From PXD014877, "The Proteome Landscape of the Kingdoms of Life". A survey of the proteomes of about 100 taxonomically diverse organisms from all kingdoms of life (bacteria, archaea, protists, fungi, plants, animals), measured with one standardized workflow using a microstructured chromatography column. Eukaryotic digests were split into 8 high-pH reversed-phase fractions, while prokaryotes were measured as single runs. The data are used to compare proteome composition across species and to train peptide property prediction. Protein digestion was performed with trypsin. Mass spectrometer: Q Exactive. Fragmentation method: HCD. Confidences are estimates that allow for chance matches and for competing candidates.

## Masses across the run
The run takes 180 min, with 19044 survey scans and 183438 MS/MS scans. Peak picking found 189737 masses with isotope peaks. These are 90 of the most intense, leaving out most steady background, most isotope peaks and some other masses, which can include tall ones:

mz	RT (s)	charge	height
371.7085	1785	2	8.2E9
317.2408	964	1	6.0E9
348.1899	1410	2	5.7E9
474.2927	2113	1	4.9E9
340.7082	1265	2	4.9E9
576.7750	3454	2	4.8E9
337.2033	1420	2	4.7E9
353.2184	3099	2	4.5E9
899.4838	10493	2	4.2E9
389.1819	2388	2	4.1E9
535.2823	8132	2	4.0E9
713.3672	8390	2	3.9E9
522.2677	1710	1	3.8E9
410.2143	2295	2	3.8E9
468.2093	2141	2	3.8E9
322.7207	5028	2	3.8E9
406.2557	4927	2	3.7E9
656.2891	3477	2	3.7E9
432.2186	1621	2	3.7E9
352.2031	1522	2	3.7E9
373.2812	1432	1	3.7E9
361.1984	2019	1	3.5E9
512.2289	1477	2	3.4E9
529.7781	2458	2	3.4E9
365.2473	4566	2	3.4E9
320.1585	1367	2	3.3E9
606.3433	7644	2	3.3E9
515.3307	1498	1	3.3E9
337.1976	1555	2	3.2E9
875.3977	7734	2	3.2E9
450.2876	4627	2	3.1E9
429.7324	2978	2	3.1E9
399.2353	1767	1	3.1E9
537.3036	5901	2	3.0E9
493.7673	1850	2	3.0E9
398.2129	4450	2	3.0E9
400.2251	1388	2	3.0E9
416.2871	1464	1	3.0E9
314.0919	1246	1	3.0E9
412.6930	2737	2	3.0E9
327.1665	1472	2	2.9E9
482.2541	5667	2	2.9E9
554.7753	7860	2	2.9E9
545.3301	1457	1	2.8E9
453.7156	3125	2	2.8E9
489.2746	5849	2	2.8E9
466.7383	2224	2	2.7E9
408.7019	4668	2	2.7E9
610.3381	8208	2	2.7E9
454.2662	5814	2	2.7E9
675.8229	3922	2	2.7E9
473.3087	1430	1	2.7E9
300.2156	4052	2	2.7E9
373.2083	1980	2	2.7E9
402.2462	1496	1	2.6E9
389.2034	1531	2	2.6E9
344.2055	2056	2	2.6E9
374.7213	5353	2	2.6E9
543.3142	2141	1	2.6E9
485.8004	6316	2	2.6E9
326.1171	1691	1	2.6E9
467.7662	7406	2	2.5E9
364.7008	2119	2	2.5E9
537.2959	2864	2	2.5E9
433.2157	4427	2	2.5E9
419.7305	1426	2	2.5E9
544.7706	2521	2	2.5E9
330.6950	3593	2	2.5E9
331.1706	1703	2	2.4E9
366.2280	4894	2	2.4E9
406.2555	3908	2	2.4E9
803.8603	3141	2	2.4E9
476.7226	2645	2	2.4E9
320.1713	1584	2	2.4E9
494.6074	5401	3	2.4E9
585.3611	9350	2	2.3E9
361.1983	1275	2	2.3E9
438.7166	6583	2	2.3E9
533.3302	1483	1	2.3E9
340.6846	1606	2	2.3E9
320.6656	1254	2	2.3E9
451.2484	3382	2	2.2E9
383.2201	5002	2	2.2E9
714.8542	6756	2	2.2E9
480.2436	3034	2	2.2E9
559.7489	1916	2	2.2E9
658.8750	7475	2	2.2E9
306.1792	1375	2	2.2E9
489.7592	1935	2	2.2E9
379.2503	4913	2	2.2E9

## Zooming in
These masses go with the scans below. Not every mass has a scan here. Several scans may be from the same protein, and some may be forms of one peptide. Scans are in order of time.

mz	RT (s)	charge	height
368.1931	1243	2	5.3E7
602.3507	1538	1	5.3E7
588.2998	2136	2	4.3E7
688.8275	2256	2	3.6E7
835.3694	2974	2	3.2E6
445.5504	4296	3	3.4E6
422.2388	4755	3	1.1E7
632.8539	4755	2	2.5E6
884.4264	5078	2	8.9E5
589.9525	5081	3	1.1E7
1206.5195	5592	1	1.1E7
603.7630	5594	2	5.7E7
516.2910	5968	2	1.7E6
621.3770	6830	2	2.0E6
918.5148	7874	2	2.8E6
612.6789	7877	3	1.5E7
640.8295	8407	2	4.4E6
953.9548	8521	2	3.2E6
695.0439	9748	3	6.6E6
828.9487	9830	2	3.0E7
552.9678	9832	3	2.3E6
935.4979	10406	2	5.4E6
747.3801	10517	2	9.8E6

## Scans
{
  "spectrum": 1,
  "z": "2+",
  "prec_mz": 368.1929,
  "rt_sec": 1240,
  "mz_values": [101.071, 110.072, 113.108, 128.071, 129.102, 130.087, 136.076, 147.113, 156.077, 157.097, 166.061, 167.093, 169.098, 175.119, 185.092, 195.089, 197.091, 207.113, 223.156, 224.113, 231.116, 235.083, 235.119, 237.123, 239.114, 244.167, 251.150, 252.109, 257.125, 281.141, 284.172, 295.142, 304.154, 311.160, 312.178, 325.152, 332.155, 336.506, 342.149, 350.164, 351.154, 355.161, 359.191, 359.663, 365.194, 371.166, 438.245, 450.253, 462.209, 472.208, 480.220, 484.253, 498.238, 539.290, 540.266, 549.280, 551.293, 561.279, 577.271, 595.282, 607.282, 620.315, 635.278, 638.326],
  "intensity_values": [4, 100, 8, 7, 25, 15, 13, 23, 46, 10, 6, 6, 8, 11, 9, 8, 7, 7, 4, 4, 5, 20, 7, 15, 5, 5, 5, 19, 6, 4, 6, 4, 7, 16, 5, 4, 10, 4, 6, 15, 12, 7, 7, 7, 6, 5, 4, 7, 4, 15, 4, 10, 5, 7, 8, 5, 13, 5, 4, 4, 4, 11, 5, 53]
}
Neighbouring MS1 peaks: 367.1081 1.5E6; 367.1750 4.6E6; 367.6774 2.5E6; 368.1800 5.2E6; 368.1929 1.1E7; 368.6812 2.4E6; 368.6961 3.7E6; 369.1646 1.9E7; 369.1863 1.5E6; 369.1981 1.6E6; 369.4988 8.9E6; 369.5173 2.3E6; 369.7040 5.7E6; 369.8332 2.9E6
Candidates, best first:
1. PTSS(-h2o)PHK (confidence 15%)
2. TPSS(-h2o)PHK (confidence 15%)
3. T(-h2o)PSSPHK (confidence 5%)
Matched peaks (top candidate):
mz,ion
110.07,imm(H)
129.10,y1-18
130.09,y1-17
147.11,y1
284.17,y2
295.14,b6^2
355.16,b4
359.19,precursor-18^2
620.32,y6-18
638.33,y6

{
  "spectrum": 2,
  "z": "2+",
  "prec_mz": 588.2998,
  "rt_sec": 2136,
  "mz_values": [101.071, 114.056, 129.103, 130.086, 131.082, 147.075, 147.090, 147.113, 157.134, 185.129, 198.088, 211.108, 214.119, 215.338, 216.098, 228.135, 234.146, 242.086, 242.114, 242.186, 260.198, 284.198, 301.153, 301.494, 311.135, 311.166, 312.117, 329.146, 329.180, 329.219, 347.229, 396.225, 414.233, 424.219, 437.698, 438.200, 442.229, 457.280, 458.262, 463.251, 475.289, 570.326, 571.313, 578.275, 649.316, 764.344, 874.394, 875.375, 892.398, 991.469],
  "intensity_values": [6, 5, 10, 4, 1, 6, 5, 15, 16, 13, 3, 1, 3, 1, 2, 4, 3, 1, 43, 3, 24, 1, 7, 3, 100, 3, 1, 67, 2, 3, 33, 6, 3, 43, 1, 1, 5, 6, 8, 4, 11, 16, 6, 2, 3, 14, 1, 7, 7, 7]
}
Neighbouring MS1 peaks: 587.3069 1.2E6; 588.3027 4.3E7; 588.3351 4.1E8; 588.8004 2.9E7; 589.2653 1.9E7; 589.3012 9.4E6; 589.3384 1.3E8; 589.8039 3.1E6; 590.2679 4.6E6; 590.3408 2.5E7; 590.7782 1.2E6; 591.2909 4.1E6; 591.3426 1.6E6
Candidates, best first:
1. AIVQDADTQSK (confidence 99%)
Protein: Dynactin subunit 2 (DCTN2, A0A8V0ZTS5)
Matched peaks:
mz,ion
101.07,imm(Q)
129.10,y1-18
130.09,y1-17
147.11,y1
157.13,a2
185.13,b2
234.15,y2
284.20,b3
437.70,y8-18^2
463.25,y4
578.28,y5
649.32,y6
764.34,y7
874.39,y8-18
875.38,y8-17
892.40,y8
991.47,y9

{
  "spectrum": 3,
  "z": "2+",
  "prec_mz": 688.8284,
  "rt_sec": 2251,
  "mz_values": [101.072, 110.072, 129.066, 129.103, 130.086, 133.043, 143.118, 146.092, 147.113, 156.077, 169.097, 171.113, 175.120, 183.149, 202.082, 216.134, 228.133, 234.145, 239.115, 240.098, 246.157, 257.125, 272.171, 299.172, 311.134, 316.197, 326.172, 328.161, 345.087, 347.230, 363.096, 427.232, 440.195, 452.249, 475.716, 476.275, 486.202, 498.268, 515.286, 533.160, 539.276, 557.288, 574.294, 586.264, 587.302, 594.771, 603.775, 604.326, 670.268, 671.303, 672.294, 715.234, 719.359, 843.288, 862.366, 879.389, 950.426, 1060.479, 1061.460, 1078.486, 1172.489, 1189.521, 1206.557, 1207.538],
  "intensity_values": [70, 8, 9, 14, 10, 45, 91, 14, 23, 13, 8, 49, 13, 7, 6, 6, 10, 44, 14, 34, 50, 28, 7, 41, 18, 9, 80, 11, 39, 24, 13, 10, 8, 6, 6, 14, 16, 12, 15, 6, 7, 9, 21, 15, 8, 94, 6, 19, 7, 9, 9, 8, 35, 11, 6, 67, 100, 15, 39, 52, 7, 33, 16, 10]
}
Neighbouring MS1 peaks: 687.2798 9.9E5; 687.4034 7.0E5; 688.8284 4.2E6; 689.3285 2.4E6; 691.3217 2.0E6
Candidates, best first:
1. AVQQAC(cam)DQELSK (confidence 99%)
Protein: DNA fragmentation factor subunit alpha (DFFA, A0A8V0YXQ9)
Matched peaks:
mz,ion
101.07,imm(Q)
129.10,y1-18
130.09,y1-17
133.04,imm(C(cam))
143.12,a2
147.11,y1
171.11,b2
216.13,y2-18
228.13,internal VQ
234.15,y2
257.13,internal QQ
299.17,b3
328.16,internal QQA
347.23,y3
427.23,b4
440.20,y7^2
475.72,y8^2
476.28,y4
498.27,b5
587.30,y5-17
594.77,y10-18^2
603.78,y10^2
604.33,y5
719.36,y6
862.37,y7-17
879.39,y7
950.43,y8
1060.48,y9-18
1061.46,y9-17
1078.49,y9
1189.52,y10-17

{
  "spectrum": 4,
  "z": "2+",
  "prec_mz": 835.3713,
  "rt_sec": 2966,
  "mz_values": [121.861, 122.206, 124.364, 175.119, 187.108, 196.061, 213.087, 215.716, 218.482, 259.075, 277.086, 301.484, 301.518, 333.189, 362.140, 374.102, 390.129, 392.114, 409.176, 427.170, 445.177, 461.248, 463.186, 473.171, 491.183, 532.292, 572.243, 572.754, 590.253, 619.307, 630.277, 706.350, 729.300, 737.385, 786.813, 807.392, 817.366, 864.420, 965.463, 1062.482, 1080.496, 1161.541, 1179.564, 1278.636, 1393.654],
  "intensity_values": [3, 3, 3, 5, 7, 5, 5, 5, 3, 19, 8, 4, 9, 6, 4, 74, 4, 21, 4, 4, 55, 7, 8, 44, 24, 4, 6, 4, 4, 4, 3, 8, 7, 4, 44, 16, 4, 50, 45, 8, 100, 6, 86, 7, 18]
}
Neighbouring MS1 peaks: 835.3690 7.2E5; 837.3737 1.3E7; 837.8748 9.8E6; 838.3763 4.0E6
Candidates, best first:
1. EM(ox)DVVDTGTSSAGASAR (confidence 99%)
Protein: DNA fragmentation factor subunit alpha (DFFA, A0A8V0YXQ9)
Matched peaks:
mz,ion
175.12,y1
213.09,b2-64
259.08,b2-18
277.09,b2
333.19,y3
362.14,internal M(ox)DV
374.10,b3-18
392.11,b3
461.25,y5
463.19,a4
473.17,b4-18
491.18,b4
532.29,y6
572.24,b5-18
590.25,b5
706.35,y8
807.39,y9
864.42,y10
965.46,y11
1062.48,y12-18
1080.50,y12
1161.54,y13-18
1179.56,y13
1278.64,y14
1393.65,y15

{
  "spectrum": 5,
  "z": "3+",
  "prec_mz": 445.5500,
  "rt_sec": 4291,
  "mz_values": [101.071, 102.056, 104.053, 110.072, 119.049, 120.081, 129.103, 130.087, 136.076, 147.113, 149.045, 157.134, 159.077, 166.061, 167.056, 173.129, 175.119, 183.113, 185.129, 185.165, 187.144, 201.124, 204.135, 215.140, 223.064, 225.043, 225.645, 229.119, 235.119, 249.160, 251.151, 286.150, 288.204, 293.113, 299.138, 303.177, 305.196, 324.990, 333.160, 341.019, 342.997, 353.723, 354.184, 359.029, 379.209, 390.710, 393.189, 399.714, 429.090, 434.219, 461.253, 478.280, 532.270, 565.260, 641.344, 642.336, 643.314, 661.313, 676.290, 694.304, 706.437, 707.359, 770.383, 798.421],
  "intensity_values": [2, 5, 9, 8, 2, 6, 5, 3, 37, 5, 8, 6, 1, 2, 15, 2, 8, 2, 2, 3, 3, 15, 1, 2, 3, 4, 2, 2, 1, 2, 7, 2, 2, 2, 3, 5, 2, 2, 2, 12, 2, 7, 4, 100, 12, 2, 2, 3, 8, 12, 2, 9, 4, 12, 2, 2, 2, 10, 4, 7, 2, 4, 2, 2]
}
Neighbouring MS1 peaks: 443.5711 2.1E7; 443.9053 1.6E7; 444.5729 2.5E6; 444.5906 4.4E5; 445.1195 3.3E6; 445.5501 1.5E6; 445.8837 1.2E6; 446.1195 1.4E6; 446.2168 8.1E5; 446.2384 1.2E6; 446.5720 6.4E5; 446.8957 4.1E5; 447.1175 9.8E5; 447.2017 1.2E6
Candidates, best first:
1. IHQVYEMMQR (confidence 99%)
Protein: Dynactin subunit 2 (DCTN2, A0A8V0ZTS5)
Matched peaks:
mz,ion
101.07,imm(Q)
102.06,imm(E)
104.05,imm(M)
110.07,imm(H)
136.08,imm(Y)
175.12,y1
251.15,b2
286.15,y2-17
303.18,y2
379.21,b3
434.22,y3
461.25,b4-17
478.28,b4
565.26,y4
641.34,b5
676.29,y5-18
694.30,y5
770.38,b6

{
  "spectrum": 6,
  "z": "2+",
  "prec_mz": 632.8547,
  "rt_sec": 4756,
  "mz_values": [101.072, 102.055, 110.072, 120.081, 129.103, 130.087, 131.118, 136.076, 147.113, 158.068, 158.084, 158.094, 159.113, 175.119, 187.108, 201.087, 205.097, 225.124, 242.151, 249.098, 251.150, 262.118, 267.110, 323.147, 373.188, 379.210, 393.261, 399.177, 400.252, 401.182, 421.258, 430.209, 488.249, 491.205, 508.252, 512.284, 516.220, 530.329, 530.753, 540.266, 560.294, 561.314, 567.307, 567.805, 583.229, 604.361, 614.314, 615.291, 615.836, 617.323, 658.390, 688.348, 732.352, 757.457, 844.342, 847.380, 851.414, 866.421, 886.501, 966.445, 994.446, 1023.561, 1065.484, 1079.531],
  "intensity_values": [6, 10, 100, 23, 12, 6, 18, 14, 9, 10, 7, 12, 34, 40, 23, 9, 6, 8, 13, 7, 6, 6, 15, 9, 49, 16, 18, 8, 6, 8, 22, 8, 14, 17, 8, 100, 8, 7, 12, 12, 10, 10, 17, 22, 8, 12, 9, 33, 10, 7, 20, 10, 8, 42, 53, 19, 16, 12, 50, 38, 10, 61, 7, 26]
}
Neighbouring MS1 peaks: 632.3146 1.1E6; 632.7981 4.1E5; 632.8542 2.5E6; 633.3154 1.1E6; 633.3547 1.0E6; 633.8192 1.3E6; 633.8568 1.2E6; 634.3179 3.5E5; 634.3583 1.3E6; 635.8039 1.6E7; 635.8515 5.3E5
Candidates, best first:
1. LQHEVQELIR (confidence 99%)
Protein: Dynactin subunit 2 (DCTN2, A0A8V0ZTS5)
Matched peaks:
mz,ion
101.07,imm(Q)
102.06,imm(E)
110.07,imm(H)
158.09,y1-17
175.12,y1
225.12,b2-17
242.15,b2
249.10,internal HE-18
267.11,internal HE
379.21,b3
508.25,b4
512.28,y8^2
530.33,y4
567.31,y9-18^2
567.81,y9-17^2
658.39,y5
757.46,y6
886.50,y7
1023.56,y8
Further peaks fit a co-eluting peptide: SVIDYQTHFR (2+), giving b2 187.11, y4 560.29, y6 851.41, y7 966.45, y8 1079.53

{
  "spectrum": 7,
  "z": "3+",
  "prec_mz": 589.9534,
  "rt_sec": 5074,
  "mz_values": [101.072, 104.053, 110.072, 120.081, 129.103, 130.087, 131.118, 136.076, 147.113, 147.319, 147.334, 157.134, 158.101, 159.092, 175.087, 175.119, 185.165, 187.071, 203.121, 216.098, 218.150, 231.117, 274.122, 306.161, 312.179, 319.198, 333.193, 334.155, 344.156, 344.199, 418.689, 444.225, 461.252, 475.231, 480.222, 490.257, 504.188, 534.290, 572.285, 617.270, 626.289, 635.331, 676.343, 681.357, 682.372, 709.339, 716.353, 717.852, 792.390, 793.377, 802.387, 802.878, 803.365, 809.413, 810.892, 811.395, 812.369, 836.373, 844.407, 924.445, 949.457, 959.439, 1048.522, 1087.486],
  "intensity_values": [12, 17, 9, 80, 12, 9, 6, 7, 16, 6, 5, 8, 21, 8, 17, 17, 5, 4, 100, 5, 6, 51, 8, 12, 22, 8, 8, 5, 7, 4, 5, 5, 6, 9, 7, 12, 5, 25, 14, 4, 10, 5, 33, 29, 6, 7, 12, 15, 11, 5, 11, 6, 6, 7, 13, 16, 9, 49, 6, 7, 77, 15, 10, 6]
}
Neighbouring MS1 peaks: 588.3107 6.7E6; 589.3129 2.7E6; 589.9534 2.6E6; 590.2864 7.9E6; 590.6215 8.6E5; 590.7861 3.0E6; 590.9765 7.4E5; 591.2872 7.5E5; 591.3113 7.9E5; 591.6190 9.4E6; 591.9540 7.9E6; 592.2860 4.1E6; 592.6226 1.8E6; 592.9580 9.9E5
Candidates, best first:
1. FWRPEQDQFSQTAK (confidence 99%)
Protein: Dynactin subunit 2 (DCTN2, A0A8V0ZTS5)
Matched peaks:
mz,ion
101.07,imm(Q)
120.08,imm(F)
129.10,y1-18
130.09,y1-17
147.11,y1
159.09,imm(W)
218.15,y2
306.16,a2
319.20,y3
334.16,b2
480.22,b7^2
490.26,b3
534.29,y5
681.36,y6
709.34,y12-17^2
716.35,b5
717.85,y12^2
792.39,y7-17
802.39,y13-17^2
809.41,y7
810.89,y13^2
811.40,y13^2 iso1
844.41,b6
924.45,y8
959.44,b7

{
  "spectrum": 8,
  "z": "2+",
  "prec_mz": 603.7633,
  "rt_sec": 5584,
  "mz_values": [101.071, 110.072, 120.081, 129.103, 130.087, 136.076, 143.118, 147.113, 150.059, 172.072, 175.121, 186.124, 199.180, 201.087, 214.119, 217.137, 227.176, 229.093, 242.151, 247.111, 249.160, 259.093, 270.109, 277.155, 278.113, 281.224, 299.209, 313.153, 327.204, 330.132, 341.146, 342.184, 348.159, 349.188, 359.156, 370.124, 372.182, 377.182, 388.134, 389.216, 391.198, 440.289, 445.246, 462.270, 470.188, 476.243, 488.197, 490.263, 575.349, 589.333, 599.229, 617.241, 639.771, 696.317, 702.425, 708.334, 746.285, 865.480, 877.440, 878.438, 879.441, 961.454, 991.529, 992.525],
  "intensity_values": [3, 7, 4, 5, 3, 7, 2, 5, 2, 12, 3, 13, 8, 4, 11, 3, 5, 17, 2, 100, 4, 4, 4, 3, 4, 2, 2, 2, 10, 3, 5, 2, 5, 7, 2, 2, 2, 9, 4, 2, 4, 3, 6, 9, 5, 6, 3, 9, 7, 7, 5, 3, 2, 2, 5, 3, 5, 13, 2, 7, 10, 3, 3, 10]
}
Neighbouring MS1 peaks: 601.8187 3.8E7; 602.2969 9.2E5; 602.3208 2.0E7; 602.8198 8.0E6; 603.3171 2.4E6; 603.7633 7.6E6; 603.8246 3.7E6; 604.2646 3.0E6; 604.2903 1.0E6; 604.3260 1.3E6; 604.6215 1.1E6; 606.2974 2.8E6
Candidates, best first:
1. ESAAEEELTPM (confidence 99%)
Protein: Dynactin subunit 2 (DCTN2, A0A8V0ZTS5)
Matched peaks:
mz,ion
150.06,y1
247.11,y2
270.11,b3-18
330.13,internal AEE
341.15,b4-18
348.16,y3
359.16,b4
370.12,internal EEE-18
388.13,internal EEE
470.19,b5-18
488.20,b5
599.23,b6-18
617.24,b6
746.29,b7

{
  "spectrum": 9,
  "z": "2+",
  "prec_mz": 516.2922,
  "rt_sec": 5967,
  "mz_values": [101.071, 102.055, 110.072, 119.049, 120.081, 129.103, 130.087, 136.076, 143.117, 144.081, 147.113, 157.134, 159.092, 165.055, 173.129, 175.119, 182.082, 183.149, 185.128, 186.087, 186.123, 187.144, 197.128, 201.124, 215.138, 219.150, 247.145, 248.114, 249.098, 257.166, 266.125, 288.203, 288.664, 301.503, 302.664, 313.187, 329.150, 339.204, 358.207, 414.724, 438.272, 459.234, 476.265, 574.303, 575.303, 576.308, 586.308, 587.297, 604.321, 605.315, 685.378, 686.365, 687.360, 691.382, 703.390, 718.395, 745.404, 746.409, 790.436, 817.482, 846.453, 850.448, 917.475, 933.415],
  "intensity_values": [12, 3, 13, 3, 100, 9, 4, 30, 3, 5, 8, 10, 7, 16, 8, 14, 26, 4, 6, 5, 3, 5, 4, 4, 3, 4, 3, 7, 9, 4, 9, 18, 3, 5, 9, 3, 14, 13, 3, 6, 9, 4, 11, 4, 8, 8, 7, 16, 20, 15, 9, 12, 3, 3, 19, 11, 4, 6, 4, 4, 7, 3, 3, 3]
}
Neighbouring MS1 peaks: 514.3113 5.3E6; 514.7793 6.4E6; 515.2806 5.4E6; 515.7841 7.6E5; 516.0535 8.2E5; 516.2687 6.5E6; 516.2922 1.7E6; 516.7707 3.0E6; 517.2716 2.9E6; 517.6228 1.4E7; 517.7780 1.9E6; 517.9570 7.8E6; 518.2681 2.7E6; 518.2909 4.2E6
Candidates, best first:
1. LAQLEAMVR via the M+1 peak (confidence 99%)
Protein: Dynactin subunit 2 (DCTN2, A0A8V0ZTS5)
Matched peaks:
mz,ion
101.07,imm(Q)
102.06,imm(E)
157.13,a2
175.12,y1
185.13,b2
257.17,y2-17
313.19,b3
414.72,y7-18^2
459.23,y4-17
476.27,y4
587.30,y5-18
605.32,y5
718.40,y6
846.45,y7
917.48,y8

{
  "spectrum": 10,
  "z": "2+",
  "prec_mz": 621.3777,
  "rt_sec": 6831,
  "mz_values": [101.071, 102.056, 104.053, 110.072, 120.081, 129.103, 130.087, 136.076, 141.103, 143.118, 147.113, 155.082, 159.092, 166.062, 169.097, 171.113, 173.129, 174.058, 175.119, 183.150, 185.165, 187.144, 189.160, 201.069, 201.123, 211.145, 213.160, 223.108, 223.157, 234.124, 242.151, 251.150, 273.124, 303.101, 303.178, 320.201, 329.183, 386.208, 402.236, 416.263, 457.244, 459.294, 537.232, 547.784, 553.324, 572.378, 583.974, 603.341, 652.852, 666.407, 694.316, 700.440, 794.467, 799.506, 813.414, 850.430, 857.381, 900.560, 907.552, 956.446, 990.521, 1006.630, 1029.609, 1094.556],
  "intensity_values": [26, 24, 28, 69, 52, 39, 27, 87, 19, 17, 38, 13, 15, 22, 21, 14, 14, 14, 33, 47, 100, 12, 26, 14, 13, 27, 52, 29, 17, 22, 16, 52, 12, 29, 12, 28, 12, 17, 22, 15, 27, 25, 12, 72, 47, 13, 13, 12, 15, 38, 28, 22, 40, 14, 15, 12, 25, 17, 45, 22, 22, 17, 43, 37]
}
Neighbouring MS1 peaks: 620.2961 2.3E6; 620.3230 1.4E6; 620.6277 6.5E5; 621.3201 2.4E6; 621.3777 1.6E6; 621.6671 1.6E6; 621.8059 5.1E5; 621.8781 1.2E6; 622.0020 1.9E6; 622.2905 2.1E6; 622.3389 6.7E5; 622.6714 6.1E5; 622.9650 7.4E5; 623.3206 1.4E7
Candidates, best first:
1. LVETVQILQAK (confidence 99%)
Protein: Dynactin subunit 2 (DCTN2, A0A8V0ZTS5)
Matched peaks:
mz,ion
101.07,imm(Q)
102.06,imm(E)
129.10,y1-18
130.09,y1-17
147.11,y1
185.17,a2
201.12,y2-17
213.16,b2
329.18,y3-17
459.29,y4
572.38,y5
700.44,y6
799.51,y7
900.56,y8

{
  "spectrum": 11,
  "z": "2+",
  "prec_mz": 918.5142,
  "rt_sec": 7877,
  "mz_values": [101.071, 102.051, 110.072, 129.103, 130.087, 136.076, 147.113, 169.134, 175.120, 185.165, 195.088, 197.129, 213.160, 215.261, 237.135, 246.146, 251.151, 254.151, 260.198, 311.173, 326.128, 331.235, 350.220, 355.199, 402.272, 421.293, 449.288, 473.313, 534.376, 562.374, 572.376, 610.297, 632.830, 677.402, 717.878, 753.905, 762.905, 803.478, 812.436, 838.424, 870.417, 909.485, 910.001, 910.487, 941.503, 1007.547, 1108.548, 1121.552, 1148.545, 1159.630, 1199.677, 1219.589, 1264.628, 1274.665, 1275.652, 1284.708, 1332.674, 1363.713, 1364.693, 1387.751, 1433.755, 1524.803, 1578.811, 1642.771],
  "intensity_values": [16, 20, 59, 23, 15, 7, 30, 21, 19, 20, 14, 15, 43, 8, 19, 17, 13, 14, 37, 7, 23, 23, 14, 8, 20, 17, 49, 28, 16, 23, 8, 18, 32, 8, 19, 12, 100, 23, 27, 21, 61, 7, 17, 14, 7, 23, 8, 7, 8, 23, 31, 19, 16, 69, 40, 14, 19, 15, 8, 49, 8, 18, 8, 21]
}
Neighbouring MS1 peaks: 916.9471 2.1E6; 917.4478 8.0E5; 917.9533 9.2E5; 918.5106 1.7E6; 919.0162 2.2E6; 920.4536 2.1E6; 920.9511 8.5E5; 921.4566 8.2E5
Candidates, best first:
1. VLVHLDTTQQEVAAALK (confidence 99%)
Protein: Dynactin subunit 2 (DCTN2, A0A8V0ZTS5)
Matched peaks:
mz,ion
101.07,imm(Q)
110.07,imm(H)
129.10,y1-18
130.09,y1-17
147.11,y1
185.17,a2
213.16,b2
237.14,internal VH
251.15,internal HL
260.20,y2
331.24,y3
350.22,internal LVH
402.27,y4
421.29,a4
449.29,b4
473.31,y5
534.38,a5
562.37,b5
572.38,y6
632.83,b11^2
677.40,b6
717.88,b13^2
753.91,y14-18^2
762.91,y14^2
812.44,y15^2
910.00,precursor-17^2
1007.55,b9
1159.63,y11
1264.63,b11
1274.67,y12
1363.71,b12
1387.75,y13
1524.80,y14

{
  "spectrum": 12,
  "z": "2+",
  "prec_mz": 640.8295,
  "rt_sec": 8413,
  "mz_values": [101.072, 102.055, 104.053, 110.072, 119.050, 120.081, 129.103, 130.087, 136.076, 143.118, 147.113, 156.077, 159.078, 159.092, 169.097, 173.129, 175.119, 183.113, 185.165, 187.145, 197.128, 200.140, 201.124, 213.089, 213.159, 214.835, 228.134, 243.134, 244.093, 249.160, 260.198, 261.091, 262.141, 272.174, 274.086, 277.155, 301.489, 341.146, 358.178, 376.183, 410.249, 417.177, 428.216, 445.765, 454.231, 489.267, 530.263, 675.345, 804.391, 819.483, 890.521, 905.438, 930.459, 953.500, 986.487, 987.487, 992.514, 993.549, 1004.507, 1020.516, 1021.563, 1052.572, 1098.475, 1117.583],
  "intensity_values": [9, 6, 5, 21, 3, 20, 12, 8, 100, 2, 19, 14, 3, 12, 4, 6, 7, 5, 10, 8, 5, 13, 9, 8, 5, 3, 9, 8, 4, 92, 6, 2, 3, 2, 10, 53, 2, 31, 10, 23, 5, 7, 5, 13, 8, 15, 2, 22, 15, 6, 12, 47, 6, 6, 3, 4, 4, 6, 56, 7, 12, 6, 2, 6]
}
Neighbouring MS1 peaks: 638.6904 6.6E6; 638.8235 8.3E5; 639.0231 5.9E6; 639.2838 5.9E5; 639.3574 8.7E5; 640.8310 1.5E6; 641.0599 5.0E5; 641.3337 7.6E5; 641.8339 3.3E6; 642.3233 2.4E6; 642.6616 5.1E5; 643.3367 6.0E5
Candidates, best first:
1. YLVTEWLNDK (confidence 99%)
Protein: Histone-lysine N-methyltransferase SETD5 (SETD5, Q9C0A6, Homo sapiens)
Matched peaks:
mz,ion
102.06,imm(E)
129.10,y1-18
130.09,y1-17
136.08,imm(Y)
147.11,y1
159.09,imm(W)
173.13,internal VT-28
183.11,internal VT-18
185.17,internal LV-28
200.14,internal LN-28
201.12,internal VT
213.16,internal LV
228.13,internal LN
249.16,a2
262.14,y2
277.16,b2
376.18,y3
417.18,internal TEW
489.27,y4
530.26,internal TEWL
675.35,y5
804.39,y6
905.44,y7
986.49,y8-18
987.49,y8-17
1004.51,y8
1117.58,y9

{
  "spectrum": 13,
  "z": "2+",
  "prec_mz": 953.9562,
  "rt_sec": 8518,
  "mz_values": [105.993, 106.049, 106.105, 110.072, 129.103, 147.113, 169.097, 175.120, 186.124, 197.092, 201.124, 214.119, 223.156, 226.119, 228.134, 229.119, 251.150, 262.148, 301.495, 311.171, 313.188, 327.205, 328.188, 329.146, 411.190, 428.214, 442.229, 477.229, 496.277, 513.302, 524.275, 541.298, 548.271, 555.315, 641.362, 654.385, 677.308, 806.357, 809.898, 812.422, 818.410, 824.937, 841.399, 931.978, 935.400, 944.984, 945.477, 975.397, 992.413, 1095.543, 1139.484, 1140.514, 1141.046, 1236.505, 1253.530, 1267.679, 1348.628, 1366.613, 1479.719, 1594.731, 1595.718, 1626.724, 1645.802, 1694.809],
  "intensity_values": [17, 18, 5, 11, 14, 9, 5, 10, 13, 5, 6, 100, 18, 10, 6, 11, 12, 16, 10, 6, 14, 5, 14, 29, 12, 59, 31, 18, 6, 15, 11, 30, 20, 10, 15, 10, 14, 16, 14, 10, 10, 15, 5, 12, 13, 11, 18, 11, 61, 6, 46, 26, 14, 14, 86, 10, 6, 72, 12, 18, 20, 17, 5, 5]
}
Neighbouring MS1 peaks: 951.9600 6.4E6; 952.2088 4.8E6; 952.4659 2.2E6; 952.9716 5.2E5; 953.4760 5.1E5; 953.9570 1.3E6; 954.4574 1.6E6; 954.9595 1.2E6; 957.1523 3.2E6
Candidates, best first:
1. VNVDIINFGEEEANTDK (confidence 99%)
Protein: 26S proteasome non-ATPase regulatory subunit 4 (RCJMB04_31h10, Q5ZI14)
Matched peaks:
mz,ion
129.10,y1-18
147.11,y1
186.12,a2
197.09,b2-17
201.12,internal DI-28
214.12,b2
228.13,internal IN
229.12,internal DI
313.19,b3
328.19,internal VDI
329.15,internal NVD
411.19,b4-17
428.21,b4
442.23,internal NVDI
477.23,y4
513.30,a5
524.28,b5-17
541.30,b5
548.27,y5
654.39,b6
677.31,y6
806.36,y7
935.40,y8
975.40,y9-17
992.41,y9
1139.48,y10
1236.51,y11-17
1253.53,y11
1348.63,y12-18
1366.61,y12
1479.72,y13
1594.73,y14
1645.80,b15

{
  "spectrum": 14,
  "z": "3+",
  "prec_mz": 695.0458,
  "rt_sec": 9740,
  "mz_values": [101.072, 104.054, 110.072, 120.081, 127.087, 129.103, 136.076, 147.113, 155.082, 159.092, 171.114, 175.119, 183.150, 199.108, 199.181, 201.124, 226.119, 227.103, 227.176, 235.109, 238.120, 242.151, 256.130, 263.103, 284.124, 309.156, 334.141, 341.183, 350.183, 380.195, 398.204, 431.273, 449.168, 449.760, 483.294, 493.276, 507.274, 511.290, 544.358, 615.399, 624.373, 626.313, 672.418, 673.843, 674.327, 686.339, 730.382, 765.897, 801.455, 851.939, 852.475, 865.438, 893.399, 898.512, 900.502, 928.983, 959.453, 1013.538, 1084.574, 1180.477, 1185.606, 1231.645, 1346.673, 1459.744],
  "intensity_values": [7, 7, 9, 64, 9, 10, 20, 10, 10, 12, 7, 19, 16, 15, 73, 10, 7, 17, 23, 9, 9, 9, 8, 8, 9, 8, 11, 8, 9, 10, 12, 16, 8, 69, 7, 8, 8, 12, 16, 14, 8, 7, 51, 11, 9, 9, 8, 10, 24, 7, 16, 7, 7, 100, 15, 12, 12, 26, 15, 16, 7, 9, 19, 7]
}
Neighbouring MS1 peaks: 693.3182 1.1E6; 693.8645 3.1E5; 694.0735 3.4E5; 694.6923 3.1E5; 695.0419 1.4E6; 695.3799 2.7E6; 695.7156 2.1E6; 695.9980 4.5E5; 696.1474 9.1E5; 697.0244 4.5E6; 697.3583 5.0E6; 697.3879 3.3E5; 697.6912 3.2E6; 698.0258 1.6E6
Candidates, best first:
1. LLGPTAAIDFADPEGALAK(cam)R (confidence 75%)
Protein: Dynactin subunit 2 (DCTN2, A0A8V0ZTS5), if the peptide is right
Matched peaks:
mz,ion
120.08,imm(F)
127.09,internal GP-28
155.08,internal GP
171.11,internal LG
175.12,y1
199.11,internal PT
199.18,a2
227.10,internal PE
227.18,b2
235.11,internal DF-28
238.12,internal GPT-18
242.15,internal GAL
256.13,internal GPT
263.10,internal DF
284.12,internal ADP
334.14,internal DFA
341.18,internal PTAA
431.27,y3
449.17,internal DFAD
449.76,y8^2
507.27,y9^2
544.36,y4
615.40,y5
624.37,b7
672.42,y6
673.84,y12^2
730.38,y13^2
765.90,y14^2
801.46,y7
851.94,y16^2
852.48,b9
898.51,y8
928.98,y18^2
1013.54,y9
1084.57,y10
1185.61,b12
1231.65,y11
1346.67,y12
1459.74,y13

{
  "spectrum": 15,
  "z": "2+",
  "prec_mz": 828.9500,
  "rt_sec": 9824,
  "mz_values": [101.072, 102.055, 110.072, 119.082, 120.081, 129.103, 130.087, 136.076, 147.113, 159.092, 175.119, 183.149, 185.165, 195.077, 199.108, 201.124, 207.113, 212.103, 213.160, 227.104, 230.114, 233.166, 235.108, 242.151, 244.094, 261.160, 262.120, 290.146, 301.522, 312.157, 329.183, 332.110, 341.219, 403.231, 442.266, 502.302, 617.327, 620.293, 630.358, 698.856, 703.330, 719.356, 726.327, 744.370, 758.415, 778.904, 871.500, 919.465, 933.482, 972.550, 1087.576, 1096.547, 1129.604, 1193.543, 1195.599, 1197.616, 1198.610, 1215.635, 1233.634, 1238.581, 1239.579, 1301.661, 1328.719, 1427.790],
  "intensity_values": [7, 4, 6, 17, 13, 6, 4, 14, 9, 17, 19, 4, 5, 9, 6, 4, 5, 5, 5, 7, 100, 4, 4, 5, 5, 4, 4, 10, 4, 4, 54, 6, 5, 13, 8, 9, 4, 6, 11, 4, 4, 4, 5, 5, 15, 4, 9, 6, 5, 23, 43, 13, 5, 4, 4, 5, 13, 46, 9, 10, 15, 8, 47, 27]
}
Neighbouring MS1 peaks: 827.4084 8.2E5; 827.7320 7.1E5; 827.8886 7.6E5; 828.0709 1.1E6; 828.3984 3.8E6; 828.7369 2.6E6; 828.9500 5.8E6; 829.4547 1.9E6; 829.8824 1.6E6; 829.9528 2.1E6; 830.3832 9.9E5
Candidates, best first:
1. TQVLQDTLQQVLDR (confidence 99%)
Protein: DNA fragmentation factor subunit alpha (DFFA, A0A8V0YXQ9)
Matched peaks:
mz,ion
101.07,imm(Q)
175.12,y1
185.17,internal VL-28
212.10,b2-18
213.16,internal VL
230.11,b2
242.15,internal LQ
244.09,internal QD
290.15,y2
312.16,b3-17
329.18,b3
341.22,internal QVL
403.23,y3
442.27,b4
502.30,y4
630.36,y5
758.42,y6
871.50,y7
972.55,y8
1087.58,y9
1197.62,y10-18
1198.61,y10-17
1215.64,y10
1328.72,y11
1427.79,y12

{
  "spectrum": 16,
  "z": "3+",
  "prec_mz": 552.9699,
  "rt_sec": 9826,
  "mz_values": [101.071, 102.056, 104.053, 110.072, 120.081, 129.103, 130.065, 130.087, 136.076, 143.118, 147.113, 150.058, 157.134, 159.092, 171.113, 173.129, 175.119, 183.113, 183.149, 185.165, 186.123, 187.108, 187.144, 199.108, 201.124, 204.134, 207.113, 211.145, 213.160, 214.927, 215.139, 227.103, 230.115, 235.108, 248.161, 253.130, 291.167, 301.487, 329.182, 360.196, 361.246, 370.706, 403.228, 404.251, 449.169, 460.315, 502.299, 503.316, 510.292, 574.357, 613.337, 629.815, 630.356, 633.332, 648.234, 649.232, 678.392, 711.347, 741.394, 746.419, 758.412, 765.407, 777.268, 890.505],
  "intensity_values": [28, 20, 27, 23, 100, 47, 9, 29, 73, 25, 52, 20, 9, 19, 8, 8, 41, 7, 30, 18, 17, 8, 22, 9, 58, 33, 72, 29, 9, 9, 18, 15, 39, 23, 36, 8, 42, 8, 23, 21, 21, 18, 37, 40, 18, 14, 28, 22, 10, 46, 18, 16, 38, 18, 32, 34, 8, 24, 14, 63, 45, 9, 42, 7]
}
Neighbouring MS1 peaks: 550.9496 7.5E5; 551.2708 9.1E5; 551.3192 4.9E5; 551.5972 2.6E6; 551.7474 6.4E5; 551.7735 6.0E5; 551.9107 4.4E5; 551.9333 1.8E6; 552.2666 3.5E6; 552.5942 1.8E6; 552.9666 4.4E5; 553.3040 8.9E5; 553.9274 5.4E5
Same neutral mass as scan 15, at another charge and at about the same time. Shared peaks include that scan's b2, b3, y1, y3, y4, y5 and y6.
Candidates, best first:
1. TQVLQDTLQQVLDR (confidence 99%)
Protein: DNA fragmentation factor subunit alpha (DFFA, A0A8V0YXQ9)
Matched peaks:
mz,ion
101.07,imm(Q)
175.12,y1
230.12,b2
329.18,b3
370.71,y6-18^2
403.23,y3
502.30,y4
613.34,y5-17
630.36,y5
741.39,y6-17
758.41,y6

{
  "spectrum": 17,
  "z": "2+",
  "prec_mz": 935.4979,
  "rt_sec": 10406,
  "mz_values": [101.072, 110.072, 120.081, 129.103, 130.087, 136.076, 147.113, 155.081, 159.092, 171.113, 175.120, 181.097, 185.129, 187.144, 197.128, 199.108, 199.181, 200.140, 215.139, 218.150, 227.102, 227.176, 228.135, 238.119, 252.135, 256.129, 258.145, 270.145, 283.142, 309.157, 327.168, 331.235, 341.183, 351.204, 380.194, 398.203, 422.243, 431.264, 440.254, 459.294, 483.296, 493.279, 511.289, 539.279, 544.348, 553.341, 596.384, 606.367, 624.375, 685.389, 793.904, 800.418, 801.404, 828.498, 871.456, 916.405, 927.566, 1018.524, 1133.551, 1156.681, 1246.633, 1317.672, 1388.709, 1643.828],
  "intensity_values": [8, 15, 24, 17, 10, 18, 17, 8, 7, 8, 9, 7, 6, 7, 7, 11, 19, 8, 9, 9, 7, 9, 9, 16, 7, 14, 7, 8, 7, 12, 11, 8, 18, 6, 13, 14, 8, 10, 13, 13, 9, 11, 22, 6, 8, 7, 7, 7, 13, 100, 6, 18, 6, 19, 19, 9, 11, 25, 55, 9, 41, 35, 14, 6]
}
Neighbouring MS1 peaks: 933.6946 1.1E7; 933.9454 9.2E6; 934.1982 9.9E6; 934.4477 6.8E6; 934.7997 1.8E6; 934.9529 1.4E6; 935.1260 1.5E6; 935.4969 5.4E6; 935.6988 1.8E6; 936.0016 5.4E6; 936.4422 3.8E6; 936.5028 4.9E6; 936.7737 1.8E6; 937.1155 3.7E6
Candidates, best first:
1. LLGPTAAIDFADPEGALAK (confidence 99%)
Protein: Dynactin subunit 2 (DCTN2, A0A8V0ZTS5)
Matched peaks:
mz,ion
120.08,imm(F)
129.10,y1-18
130.09,y1-17
147.11,y1
155.08,internal GP
171.11,internal LG
181.10,internal PT-18
185.13,internal AI
199.11,internal PT
199.18,a2
200.14,y2-18
218.15,y2
227.10,internal PE
227.18,b2
238.12,internal GPT-18
252.14,internal PTA-18
256.13,internal GPT
270.15,internal PTA
327.17,internal GPTA
331.24,y3
341.18,internal PTAA
459.29,y5
553.34,b6
606.37,b7-18
624.38,b7
685.39,y7
793.90,y16^2
800.42,y8
871.46,y9
1018.52,y10
1133.55,y11
1246.63,y12
1317.67,y13
1388.71,y14
1643.83,y17

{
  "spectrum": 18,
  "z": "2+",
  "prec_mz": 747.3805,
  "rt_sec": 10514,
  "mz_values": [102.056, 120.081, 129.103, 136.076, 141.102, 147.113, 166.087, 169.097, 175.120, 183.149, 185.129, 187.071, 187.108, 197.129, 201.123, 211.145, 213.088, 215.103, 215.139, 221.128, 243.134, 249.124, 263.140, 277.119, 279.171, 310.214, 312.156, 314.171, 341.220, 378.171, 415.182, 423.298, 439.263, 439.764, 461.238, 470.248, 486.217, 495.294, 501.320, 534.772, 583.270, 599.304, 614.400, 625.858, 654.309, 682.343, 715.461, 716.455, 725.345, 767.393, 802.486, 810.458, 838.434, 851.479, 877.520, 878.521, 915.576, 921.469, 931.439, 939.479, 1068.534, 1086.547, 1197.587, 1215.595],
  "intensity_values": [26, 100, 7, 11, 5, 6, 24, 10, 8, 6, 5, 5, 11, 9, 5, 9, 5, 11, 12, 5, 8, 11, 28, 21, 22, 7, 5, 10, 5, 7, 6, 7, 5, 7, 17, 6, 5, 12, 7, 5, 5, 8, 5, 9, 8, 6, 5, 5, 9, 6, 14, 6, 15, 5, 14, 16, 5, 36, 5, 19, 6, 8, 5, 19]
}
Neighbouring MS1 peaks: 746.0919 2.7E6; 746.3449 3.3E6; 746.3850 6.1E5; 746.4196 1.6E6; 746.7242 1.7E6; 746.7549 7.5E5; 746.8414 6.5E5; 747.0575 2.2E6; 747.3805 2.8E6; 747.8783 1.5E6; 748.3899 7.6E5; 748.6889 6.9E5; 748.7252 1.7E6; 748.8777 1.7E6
Candidates, best first:
1. APAPTTDALTFELF (confidence 99%)
Protein: Dynactin subunit 2 (DCTN2, A0A8V0ZTS5)
Matched peaks:
mz,ion
102.06,imm(E)
120.08,imm(F)
141.10,a2
166.09,y1
169.10,b2
279.17,y2
415.18,internal PTTD
486.22,internal PTTDA
583.27,internal PAPTTD
599.30,internal PTTDAL
654.31,b7
725.35,b8
838.43,b9
921.47,b10-18
939.48,b10
1068.53,b11-18
1086.55,b11
1197.59,b12-18
1215.60,b12

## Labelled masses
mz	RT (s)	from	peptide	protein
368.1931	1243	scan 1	PTSS(-h2o)PHK (only a guess)	-
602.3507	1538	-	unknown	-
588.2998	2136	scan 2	AIVQDADTQSK	DCTN2
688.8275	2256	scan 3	AVQQAC(cam)DQELSK	DFFA
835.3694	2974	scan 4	EM(ox)DVVDTGTSSAGASAR	DFFA
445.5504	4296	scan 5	IHQVYEMMQR	DCTN2
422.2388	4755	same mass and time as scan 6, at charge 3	LQHEVQELIR	DCTN2
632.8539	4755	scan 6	LQHEVQELIR	DCTN2
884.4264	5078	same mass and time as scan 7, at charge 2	FWRPEQDQFSQTAK	DCTN2
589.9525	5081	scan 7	FWRPEQDQFSQTAK	DCTN2
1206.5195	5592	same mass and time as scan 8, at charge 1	ESAAEEELTPM	DCTN2
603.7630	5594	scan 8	ESAAEEELTPM	DCTN2
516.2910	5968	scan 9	LAQLEAMVR via the M+1 peak	DCTN2
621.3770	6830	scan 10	LVETVQILQAK	DCTN2
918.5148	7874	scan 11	VLVHLDTTQQEVAAALK	DCTN2
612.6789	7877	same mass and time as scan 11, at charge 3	VLVHLDTTQQEVAAALK	DCTN2
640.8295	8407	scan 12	YLVTEWLNDK	SETD5
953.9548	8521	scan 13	VNVDIINFGEEEANTDK	26S proteasome non-ATPase regulatory subunit 4 (Q5ZI14)
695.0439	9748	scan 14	LLGPTAAIDFADPEGALAK(cam)R (uncertain)	DCTN2, if the peptide is right
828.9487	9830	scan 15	TQVLQDTLQQVLDR	DFFA
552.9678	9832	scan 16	TQVLQDTLQQVLDR	DFFA
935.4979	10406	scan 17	LLGPTAAIDFADPEGALAK	DCTN2
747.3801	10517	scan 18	APAPTTDALTFELF	DCTN2

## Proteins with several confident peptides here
- Scans 2, 5, 6, 7, 8, 9, 10, 11, 17 and 18: 10 peptides of Dynactin subunit 2 (DCTN2, A0A8V0ZTS5). These scans cover residues 111-120, 131-141, 162-180, 203-229, 237-245, 263-273, 304-324 and 355-371 of its 407 residues. Scan 14 may belong here too.
- Scans 3, 4, 15 and 16: 3 peptides of DNA fragmentation factor subunit alpha (DFFA, A0A8V0YXQ9). These scans cover residues 187-200, 238-254 and 304-315 of its 348 residues.